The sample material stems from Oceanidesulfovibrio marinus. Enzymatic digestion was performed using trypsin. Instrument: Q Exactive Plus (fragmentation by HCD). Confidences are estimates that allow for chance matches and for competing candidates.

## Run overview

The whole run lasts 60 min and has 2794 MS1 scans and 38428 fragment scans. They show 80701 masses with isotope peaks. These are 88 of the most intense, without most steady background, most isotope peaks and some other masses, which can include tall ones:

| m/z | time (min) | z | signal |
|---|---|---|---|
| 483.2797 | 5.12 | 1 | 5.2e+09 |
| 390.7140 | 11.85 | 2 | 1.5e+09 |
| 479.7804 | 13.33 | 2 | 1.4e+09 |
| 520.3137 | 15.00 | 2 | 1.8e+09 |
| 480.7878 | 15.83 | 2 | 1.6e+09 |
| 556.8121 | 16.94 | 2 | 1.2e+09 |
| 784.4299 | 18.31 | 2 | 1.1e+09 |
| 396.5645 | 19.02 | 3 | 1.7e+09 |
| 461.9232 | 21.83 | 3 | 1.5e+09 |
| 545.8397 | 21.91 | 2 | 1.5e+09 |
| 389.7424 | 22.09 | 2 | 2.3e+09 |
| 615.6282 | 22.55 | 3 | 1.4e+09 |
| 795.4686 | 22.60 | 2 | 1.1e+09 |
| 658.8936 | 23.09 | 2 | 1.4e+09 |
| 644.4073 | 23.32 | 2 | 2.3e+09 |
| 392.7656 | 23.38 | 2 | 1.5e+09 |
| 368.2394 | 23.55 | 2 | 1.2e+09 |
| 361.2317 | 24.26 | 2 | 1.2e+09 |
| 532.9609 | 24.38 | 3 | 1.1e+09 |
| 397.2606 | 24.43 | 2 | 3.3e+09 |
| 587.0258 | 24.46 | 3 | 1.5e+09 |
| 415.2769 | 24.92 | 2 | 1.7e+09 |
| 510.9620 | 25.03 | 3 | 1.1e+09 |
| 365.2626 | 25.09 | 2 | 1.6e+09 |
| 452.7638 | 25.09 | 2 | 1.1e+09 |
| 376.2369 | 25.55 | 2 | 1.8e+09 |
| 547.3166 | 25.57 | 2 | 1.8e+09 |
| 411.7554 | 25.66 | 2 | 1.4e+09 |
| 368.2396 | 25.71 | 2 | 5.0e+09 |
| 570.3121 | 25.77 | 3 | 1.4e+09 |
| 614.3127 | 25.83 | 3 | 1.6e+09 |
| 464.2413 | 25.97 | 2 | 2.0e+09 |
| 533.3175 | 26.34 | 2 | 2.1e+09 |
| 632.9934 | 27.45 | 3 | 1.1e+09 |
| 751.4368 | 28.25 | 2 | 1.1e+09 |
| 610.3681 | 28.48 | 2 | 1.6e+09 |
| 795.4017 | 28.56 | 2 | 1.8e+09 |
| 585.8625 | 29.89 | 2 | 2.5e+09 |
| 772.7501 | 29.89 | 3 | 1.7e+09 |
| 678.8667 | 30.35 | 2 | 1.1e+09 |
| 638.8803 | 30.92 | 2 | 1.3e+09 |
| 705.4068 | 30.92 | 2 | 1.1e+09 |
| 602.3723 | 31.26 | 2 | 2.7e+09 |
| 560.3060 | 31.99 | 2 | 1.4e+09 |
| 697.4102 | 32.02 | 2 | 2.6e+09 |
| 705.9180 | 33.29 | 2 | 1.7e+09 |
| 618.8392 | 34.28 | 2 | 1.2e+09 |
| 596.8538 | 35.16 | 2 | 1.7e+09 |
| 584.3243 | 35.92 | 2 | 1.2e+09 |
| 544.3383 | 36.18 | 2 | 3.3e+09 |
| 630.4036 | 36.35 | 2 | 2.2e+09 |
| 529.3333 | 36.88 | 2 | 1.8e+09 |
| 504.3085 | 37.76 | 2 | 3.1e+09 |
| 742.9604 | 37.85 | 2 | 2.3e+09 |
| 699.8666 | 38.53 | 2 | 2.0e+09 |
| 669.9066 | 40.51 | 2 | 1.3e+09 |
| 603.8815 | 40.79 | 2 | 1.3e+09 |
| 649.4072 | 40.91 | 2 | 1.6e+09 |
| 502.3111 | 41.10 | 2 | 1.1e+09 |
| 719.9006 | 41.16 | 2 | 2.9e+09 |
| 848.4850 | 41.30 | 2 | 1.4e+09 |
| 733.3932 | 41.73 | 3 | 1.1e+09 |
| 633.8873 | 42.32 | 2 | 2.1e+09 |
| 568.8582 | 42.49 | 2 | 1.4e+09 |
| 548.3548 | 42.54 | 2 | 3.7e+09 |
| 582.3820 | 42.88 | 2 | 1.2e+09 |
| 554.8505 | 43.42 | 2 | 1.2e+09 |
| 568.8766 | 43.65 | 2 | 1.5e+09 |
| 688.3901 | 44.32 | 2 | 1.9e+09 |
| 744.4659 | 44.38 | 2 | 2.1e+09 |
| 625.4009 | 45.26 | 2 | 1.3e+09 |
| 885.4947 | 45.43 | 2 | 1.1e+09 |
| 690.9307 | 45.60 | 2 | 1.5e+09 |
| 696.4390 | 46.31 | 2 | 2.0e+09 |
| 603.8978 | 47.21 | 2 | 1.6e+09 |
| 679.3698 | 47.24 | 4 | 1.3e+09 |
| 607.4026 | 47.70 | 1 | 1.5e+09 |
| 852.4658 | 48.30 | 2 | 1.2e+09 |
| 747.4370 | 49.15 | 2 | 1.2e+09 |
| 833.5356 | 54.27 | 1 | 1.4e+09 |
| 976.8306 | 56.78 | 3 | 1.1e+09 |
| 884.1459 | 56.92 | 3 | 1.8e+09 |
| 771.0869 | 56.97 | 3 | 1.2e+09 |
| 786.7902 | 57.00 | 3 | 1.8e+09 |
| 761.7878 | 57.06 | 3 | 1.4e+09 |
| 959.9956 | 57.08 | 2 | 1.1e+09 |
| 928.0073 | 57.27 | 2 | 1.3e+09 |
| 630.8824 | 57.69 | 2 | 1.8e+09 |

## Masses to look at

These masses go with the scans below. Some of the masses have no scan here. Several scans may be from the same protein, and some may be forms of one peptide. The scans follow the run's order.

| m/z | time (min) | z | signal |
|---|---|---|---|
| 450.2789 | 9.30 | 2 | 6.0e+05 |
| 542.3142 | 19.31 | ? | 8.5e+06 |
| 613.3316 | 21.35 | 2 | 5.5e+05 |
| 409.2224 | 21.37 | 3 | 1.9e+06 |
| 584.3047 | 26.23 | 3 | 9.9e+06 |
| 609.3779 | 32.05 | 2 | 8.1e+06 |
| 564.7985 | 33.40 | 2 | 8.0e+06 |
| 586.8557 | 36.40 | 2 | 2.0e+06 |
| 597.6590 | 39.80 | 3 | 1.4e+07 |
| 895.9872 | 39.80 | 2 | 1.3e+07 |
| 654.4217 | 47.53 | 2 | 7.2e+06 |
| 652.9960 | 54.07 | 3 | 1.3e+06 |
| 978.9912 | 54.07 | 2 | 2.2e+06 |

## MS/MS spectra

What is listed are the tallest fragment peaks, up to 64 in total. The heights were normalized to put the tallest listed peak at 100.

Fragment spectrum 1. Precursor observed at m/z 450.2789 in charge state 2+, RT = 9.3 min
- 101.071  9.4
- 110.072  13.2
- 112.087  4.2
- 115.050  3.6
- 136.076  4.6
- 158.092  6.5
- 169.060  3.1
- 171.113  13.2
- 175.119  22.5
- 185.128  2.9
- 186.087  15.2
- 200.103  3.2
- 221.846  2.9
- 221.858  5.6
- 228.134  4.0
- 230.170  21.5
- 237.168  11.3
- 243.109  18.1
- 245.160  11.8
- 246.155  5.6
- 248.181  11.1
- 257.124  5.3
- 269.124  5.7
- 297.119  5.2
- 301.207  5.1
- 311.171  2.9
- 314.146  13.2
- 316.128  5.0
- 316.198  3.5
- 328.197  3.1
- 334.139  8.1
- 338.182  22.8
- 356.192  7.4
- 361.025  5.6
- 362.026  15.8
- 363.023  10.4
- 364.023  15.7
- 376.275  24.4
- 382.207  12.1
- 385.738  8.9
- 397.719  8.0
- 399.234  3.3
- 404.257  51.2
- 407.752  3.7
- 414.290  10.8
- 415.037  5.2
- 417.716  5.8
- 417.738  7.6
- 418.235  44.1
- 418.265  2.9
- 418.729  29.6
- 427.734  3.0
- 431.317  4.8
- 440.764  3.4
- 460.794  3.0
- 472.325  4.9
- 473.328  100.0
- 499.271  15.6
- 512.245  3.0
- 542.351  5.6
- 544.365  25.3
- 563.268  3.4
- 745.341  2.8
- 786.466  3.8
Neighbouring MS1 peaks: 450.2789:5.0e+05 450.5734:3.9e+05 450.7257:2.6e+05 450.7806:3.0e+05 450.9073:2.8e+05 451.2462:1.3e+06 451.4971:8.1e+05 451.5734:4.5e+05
Leading candidate: LGGQAPK[TMT6plex] [99%]
Explained peaks: Imm-Q = 101.07 | b2 = 171.11 | b3 = 228.13 | whole tag = 230.17 | int(GGQ) = 243.11 | int(GQA) = 257.12 | int(GGQA) = 314.15 | a4 = 328.20 | b4-H2O = 338.18 | b4 = 356.19 | y1 = 376.28 | y2 = 473.33 | y3 = 544.37 | y6 = 786.47

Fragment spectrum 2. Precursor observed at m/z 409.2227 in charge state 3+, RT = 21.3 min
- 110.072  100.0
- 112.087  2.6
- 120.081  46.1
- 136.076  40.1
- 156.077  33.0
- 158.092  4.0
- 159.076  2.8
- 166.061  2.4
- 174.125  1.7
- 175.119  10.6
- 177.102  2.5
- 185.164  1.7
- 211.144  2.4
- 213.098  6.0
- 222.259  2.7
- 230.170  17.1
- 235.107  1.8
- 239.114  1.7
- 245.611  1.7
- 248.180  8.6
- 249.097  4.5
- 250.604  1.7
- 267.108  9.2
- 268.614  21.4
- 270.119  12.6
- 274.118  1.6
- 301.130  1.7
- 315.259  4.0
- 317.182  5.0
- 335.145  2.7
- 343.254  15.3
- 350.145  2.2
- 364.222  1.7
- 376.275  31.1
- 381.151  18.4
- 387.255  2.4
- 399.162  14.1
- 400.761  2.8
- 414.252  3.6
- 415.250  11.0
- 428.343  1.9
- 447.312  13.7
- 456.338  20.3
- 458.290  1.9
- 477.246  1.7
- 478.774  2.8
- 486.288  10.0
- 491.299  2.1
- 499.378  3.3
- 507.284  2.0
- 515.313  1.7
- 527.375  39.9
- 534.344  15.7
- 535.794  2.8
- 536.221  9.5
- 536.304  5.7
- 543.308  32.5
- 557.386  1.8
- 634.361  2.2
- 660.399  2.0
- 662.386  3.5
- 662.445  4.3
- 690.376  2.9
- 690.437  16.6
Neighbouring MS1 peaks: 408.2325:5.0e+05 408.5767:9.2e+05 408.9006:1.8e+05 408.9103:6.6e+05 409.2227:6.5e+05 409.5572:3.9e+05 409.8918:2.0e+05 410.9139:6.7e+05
Leading candidate: [TMT6plex]-LIAYHEGGH [99%]
Explained peaks: Imm-H = 110.07 | Imm-Y = 136.08 | y1 = 156.08 | y2 = 213.10 | whole tag = 230.17 | int(AY) = 235.11 | int(HE-CO) = 239.11 | int(HE-H2O) = 249.10 | int(HE) = 267.11 | y5++ = 268.61 | y3 = 270.12 | int(YH) = 301.13 | a1 = 315.26 | b1 = 343.25 | y6++ = 350.15 | y4-H2O = 381.15 | y4 = 399.16 | b5++ = 414.25 | a2 = 428.34 | b2 = 456.34 | b6++ = 478.77 | a3 = 499.38 | b7++ = 507.28 | b3 = 527.38 | b8++ = 535.79 | y5 = 536.22 | a4 = 662.45 | b4 = 690.44

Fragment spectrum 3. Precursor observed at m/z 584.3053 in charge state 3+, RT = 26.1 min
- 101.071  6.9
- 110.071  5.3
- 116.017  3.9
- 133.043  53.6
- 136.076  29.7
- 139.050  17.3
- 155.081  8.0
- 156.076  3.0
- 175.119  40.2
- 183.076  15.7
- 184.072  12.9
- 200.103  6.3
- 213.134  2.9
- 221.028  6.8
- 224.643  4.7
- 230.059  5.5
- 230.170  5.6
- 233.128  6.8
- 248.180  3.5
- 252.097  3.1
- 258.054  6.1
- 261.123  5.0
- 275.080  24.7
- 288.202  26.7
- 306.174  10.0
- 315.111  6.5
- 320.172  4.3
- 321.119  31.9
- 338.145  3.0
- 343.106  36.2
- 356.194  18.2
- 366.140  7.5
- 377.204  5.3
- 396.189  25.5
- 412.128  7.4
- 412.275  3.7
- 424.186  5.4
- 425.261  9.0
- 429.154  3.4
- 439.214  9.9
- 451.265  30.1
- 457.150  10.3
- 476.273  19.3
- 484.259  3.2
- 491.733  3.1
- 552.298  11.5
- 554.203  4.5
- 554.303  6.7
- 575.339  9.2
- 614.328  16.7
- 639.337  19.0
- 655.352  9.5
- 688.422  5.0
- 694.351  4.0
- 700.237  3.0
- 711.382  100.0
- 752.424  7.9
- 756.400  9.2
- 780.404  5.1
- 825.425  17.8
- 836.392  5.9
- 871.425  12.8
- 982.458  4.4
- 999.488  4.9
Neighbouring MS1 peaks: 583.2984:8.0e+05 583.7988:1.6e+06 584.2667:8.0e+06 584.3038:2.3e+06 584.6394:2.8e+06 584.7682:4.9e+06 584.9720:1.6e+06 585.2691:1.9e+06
Leading candidate: [TMT6plex]-M[Oxidation]VYLQDTTEHLR [99%]
Explained peaks: Imm-Q = 101.07 | Imm-H = 110.07 | Imm-Y = 136.08 | y1 = 175.12 | y3++ = 213.13 | whole tag = 230.17 | y2 = 288.20 | b1 = 377.20 | b2-CH4SO = 412.28 | y3 = 425.26 | b2 = 476.27 | y8-NH3++ = 491.73 | y4 = 554.30 | b3-CH4SO = 575.34 | b3 = 639.34 | y5 = 655.35 | b4-CH4SO = 688.42 | b4 = 752.42 | y6 = 756.40 | y7 = 871.43 | y8-NH3 = 982.46 | y8 = 999.49

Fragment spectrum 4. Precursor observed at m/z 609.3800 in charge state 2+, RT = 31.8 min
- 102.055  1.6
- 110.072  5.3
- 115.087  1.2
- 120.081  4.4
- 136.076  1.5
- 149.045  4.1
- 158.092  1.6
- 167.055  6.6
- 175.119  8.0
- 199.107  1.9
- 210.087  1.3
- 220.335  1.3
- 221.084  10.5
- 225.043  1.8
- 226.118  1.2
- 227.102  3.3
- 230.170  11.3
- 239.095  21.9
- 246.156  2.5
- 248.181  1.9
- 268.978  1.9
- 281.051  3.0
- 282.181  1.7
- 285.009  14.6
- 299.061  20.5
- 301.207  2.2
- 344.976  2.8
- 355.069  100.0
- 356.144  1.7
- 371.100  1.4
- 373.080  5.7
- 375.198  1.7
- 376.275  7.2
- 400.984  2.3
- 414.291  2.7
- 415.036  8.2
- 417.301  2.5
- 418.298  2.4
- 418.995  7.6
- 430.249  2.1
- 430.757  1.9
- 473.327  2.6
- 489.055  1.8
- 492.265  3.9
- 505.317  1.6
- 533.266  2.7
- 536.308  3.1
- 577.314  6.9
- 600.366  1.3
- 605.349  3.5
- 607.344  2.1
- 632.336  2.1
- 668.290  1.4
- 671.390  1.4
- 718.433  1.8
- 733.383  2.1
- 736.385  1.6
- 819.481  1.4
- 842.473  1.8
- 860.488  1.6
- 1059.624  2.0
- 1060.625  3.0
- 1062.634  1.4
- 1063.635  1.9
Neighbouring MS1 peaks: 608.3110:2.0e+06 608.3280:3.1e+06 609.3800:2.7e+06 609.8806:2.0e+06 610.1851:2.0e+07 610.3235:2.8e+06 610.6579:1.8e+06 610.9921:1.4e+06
Leading candidate: [TMT6plex]-AEGLLEK[TMT6plex] [90%]
Explained peaks: Imm-E = 102.06 | whole tag = 230.17 | b1 = 301.21 | y1 = 376.28 | b2 = 430.25 | y2 = 505.32 | b6 = 842.47

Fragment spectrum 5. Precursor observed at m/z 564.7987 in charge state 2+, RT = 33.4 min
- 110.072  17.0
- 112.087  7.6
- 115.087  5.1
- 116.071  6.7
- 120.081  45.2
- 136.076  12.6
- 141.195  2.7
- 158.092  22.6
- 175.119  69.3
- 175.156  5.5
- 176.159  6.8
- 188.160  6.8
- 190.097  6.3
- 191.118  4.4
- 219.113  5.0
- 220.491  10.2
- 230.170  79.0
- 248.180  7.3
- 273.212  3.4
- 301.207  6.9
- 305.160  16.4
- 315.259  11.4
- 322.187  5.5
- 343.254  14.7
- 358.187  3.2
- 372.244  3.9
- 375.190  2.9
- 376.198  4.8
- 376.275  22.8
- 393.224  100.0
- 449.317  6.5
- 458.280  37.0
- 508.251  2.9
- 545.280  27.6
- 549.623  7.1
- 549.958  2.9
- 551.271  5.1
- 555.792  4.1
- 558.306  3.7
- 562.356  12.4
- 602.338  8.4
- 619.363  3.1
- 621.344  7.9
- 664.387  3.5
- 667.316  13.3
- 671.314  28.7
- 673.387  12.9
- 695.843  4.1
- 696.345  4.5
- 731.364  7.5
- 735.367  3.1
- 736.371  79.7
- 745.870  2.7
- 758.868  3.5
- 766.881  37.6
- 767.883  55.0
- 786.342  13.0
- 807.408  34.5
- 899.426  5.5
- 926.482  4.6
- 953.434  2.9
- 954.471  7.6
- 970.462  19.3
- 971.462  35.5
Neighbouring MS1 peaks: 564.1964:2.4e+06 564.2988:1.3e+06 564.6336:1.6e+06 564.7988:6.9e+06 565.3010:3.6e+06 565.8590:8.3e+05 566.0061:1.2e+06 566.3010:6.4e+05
Leading candidate: [TMT6plex]-IDYDAFR [99%]
Explained peaks: Imm-R-NH3 = 112.09 | Imm-F = 120.08 | Imm-Y = 136.08 | y1-NH3 = 158.09 | y1 = 175.12 | int(AF-CO) = 191.12 | int(AF) = 219.11 | whole tag = 230.17 | y2-NH3 = 305.16 | a1 = 315.26 | y2 = 322.19 | b1 = 343.25 | y3-NH3 = 376.20 | y3 = 393.22 | b2 = 458.28 | y4 = 508.25 | precursor-H2O++ = 555.79 | b3 = 621.34 | y5 = 671.31 | b4 = 736.37 | y6 = 786.34 | b5 = 807.41 | a6 = 926.48 | b6 = 954.47

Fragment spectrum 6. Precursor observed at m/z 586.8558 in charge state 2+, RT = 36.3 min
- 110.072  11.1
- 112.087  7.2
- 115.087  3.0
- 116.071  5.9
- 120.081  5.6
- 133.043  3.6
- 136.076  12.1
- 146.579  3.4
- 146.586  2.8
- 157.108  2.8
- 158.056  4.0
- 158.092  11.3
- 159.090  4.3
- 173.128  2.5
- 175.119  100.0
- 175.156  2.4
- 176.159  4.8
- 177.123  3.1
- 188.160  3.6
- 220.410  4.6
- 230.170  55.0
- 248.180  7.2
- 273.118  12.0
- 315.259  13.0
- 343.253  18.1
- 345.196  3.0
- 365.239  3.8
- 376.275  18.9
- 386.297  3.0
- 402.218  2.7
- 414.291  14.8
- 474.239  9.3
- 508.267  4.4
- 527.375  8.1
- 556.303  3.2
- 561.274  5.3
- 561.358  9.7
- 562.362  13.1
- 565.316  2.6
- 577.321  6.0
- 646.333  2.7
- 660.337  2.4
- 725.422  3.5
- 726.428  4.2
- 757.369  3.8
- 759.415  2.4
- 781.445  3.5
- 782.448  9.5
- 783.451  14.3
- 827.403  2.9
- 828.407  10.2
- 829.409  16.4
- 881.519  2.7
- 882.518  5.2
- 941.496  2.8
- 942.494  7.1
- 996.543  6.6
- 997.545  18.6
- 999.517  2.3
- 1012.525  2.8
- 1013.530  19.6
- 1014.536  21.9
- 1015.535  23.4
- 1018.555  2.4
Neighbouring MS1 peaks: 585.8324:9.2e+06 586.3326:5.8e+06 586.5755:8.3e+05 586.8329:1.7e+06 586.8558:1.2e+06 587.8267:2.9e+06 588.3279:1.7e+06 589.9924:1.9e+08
Leading candidate: not identified

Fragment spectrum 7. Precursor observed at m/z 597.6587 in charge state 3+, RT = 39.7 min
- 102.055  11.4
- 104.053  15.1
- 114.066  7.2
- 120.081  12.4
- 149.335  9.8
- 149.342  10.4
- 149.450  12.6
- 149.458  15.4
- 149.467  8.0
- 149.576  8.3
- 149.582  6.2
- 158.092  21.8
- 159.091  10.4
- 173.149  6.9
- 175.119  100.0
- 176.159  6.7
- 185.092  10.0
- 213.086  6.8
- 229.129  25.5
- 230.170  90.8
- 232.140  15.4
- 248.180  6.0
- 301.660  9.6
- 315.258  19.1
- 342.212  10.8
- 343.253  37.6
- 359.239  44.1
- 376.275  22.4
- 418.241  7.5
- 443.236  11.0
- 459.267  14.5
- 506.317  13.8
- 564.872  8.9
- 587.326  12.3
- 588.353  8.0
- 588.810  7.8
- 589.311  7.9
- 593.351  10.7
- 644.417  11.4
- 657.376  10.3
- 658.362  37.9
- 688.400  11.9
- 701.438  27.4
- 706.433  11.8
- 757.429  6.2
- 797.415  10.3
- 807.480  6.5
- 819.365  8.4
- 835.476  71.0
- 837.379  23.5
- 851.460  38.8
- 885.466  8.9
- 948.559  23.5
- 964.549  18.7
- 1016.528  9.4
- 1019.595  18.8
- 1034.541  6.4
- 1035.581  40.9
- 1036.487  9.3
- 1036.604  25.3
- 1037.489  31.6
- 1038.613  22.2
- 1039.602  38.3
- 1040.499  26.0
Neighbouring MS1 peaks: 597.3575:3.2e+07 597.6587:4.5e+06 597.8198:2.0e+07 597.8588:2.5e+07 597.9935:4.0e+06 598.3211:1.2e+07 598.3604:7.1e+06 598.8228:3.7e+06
Leading candidate: [TMT6plex]-TLSLGMDSVAQGNLR [98%]
Explained peaks: Imm-M = 104.05 | y1-NH3 = 158.09 | y1 = 175.12 | whole tag = 230.17 | y4 = 459.27 | y5 = 587.33 | b4 = 644.42 | y6 = 658.36 | b5 = 701.44 | y7 = 757.43 | b8-H2O = 1016.53 | b8 = 1034.54

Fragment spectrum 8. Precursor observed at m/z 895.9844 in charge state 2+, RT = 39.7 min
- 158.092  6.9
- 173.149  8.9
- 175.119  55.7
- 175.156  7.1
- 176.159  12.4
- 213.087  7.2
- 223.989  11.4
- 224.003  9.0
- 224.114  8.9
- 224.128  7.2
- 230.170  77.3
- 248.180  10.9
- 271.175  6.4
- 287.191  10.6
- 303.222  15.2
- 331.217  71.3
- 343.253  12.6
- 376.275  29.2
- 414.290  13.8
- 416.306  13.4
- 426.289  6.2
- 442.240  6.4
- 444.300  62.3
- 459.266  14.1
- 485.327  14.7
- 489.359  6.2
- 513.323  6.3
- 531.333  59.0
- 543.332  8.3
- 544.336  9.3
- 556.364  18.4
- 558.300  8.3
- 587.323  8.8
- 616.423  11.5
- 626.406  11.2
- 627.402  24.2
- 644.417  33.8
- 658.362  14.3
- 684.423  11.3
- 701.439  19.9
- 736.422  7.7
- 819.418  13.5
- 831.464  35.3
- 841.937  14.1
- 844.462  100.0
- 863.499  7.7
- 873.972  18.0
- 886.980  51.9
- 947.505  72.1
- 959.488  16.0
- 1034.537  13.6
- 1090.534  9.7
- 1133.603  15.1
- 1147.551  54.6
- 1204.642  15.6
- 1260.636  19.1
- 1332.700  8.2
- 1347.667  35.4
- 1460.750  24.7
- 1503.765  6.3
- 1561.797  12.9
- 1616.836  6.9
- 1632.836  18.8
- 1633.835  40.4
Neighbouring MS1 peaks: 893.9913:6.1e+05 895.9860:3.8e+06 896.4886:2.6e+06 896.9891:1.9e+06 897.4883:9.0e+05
The same neutral mass as scan 7, at another charge and at about the same time. The peaks in common include scan 7's b4, b5, b8, y1, y4, y5 and y6.
Leading candidate: [TMT6plex]-TLSLGMDSVAQGNLR [99%]
Explained peaks: y1-NH3 = 158.09 | y1 = 175.12 | whole tag = 230.17 | y2-NH3 = 271.18 | a1 = 303.22 | b1 = 331.22 | a2 = 416.31 | b2-H2O = 426.29 | y4-NH3 = 442.24 | b2 = 444.30 | y4 = 459.27 | b3-H2O = 513.32 | b3 = 531.33 | y5 = 587.32 | a4 = 616.42 | b4-H2O = 626.41 | b4 = 644.42 | y6 = 658.36 | b5 = 701.44 | y8 = 844.46 | precursor-H2O++ = 886.98 | b7 = 947.51 | y9 = 959.49 | b8 = 1034.54 | y10 = 1090.53 | b9 = 1133.60 | y11 = 1147.55 | b10 = 1204.64 | y12 = 1260.64 | b11 = 1332.70 | y13 = 1347.67 | y14 = 1460.75 | b13 = 1503.77 | b14 = 1616.84

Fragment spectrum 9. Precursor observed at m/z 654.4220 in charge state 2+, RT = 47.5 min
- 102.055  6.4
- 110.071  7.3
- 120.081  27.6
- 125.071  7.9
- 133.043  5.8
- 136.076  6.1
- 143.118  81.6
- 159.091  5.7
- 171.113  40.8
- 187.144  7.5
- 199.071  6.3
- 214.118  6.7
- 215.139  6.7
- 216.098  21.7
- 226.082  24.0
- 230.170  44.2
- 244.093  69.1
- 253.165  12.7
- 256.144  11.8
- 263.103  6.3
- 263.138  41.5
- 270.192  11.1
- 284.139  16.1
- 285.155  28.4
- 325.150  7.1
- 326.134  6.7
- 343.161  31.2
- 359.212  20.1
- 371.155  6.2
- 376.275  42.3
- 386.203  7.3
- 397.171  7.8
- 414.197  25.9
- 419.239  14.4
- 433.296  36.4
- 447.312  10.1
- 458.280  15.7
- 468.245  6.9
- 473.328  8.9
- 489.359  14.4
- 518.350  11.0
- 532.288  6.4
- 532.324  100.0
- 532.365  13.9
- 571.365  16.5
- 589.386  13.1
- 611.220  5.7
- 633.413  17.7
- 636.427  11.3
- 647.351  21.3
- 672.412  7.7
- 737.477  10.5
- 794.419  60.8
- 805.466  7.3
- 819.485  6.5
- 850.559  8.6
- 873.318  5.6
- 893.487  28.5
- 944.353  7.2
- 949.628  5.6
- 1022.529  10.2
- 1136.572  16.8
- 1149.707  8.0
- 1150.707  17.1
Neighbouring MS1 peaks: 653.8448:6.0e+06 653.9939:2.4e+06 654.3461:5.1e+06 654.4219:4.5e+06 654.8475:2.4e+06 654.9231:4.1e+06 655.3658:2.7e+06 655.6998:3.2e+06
Leading candidate: [TMT6plex]-EVITFLK[TMT6plex] [99%]
Explained peaks: Imm-E = 102.06 | Imm-F = 120.08 | whole tag = 230.17 | b1 = 359.21 | y1 = 376.28 | b2 = 458.28 | y2 = 489.36 | b3 = 571.37 | y3 = 636.43 | b4 = 672.41 | y4 = 737.48 | b5 = 819.49 | y5 = 850.56 | y6 = 949.63

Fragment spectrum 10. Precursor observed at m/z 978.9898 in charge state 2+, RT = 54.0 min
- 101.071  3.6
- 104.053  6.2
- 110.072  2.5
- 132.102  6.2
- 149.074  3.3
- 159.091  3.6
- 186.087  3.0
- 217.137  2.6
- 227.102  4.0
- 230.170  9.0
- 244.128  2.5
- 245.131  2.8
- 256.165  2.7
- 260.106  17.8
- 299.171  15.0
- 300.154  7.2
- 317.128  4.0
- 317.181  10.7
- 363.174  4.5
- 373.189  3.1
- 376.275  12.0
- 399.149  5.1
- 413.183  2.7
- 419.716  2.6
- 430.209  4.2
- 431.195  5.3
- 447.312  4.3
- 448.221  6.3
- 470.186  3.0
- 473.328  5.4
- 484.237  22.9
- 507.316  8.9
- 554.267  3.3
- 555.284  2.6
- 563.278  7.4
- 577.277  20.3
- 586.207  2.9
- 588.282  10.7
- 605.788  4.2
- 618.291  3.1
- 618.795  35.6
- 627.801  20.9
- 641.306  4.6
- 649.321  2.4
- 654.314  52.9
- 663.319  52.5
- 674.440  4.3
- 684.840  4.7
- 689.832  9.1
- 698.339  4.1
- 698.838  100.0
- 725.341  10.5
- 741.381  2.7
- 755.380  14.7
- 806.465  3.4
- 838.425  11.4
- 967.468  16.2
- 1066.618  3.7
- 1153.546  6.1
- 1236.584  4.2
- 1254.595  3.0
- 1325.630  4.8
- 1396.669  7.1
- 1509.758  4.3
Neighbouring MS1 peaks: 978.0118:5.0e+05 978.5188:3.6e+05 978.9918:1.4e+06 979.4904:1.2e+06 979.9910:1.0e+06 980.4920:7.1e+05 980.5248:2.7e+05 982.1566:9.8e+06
Leading candidate: [TMT6plex]-ENDHLEWTAALMQGL [99%]
Explained peaks: Imm-Q = 101.07 | Imm-M = 104.05 | Imm-H = 110.07 | y1 = 132.10 | Imm-W = 159.09 | int(QG) = 186.09 | int(LM-CO) = 217.14 | whole tag = 230.17 | int(TAA) = 244.13 | int(LM) = 245.13 | int(AAL) = 256.17 | int(MQ) = 260.11 | y3-H2O = 299.17 | y3-NH3 = 300.15 | int(MQG) = 317.13 | y3 = 317.18 | int(LMQ) = 373.19 | y4-H2O = 430.21 | y4-NH3 = 431.20 | y4 = 448.22 | b7++ = 577.28 | b3 = 588.28 | b8-H2O++ = 618.80 | b8++ = 627.80 | b9-H2O++ = 654.31 | b9++ = 663.32 | b10-H2O++ = 689.83 | b10++ = 698.84 | b4 = 725.34 | b11++ = 755.38 | b5 = 838.43 | b6 = 967.47 | b7 = 1153.55 | b8-H2O = 1236.58 | b8 = 1254.60 | b9 = 1325.63 | b10 = 1396.67 | b11 = 1509.76

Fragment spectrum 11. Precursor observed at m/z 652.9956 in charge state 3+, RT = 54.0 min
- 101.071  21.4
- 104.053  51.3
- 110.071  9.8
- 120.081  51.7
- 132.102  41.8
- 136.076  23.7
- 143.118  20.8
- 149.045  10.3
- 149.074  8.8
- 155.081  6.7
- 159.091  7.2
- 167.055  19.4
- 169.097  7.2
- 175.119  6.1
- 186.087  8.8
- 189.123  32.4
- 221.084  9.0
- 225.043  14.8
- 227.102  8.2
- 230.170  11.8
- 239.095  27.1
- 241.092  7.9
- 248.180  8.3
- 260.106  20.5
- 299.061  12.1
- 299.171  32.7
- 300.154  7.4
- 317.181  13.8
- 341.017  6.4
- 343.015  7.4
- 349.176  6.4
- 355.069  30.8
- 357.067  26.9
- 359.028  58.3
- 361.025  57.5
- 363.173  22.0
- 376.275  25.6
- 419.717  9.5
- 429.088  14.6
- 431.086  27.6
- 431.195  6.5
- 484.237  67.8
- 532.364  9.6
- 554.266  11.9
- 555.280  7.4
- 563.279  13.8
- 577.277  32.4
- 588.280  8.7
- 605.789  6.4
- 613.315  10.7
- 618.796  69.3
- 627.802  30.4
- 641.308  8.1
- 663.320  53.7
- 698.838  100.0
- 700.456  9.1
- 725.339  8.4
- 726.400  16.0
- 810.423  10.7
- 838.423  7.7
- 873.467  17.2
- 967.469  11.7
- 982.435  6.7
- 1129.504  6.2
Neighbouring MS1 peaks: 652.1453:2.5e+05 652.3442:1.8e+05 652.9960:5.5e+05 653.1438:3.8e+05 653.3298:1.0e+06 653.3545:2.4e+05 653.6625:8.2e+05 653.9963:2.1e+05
The same neutral mass as scan 10, at another charge and at about the same time. Shared peaks include that scan's b5, b6, b7++, b8++, b9++, b10++, y1 and y3.
Leading candidate: [TMT6plex]-ENDHLEWTAALMQGL [99%]
Explained peaks: Imm-Q = 101.07 | Imm-M = 104.05 | Imm-H = 110.07 | y1 = 132.10 | Imm-W = 159.09 | int(QG) = 186.09 | y2 = 189.12 | whole tag = 230.17 | int(MQ) = 260.11 | y3-H2O = 299.17 | y3-NH3 = 300.15 | y3 = 317.18 | b4++ = 363.17 | b5++ = 419.72 | y4-NH3 = 431.20 | b6++ = 484.24 | b7++ = 577.28 | b3 = 588.28 | b8-H2O++ = 618.80 | b8++ = 627.80 | b9++ = 663.32 | b10++ = 698.84 | b4 = 725.34 | b5 = 838.42 | b6 = 967.47

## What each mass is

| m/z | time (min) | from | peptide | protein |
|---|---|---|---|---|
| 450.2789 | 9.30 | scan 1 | LGGQAPK[TMT6plex] | hflB |
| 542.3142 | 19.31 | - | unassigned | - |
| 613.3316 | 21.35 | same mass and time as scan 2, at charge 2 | [TMT6plex]-LIAYHEGGH | hflB |
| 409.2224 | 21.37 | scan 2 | [TMT6plex]-LIAYHEGGH | hflB |
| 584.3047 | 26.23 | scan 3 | [TMT6plex]-M[Oxidation]VYLQDTTEHLR | HAMP domain-containing protein (A0ABX6NFK4) |
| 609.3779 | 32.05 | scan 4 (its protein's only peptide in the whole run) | [TMT6plex]-AEGLLEK[TMT6plex] | histidine kinase (A0ABX6NGT2) (rests on one peptide) |
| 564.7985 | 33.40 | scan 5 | [TMT6plex]-IDYDAFR | hflB |
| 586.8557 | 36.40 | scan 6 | unassigned | - |
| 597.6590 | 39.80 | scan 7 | [TMT6plex]-TLSLGMDSVAQGNLR | HAMP domain-containing protein (A0ABX6NFK4) |
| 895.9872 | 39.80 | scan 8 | [TMT6plex]-TLSLGMDSVAQGNLR | HAMP domain-containing protein (A0ABX6NFK4) |
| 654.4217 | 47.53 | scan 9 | [TMT6plex]-EVITFLK[TMT6plex] | hflB |
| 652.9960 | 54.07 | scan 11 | [TMT6plex]-ENDHLEWTAALMQGL | HAMP domain-containing protein (A0ABX6NFK4) |
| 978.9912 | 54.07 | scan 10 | [TMT6plex]-ENDHLEWTAALMQGL | HAMP domain-containing protein (A0ABX6NFK4) |

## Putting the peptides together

- Scans 1, 2, 5 and 9: 4 peptides of ATP-dependent zinc metalloprotease FtsH (hflB, A0ABX6NJG0). These scans cover residues 50-56, 201-207, 215-221 and 445-453 of its 644 residues.
- Scans 3, 7, 8, 10 and 11: 3 peptides of HAMP domain-containing protein (E8L03_09115, A0ABX6NFK4). These scans cover residues 58-72, 148-159 and 263-277 of its 582 residues.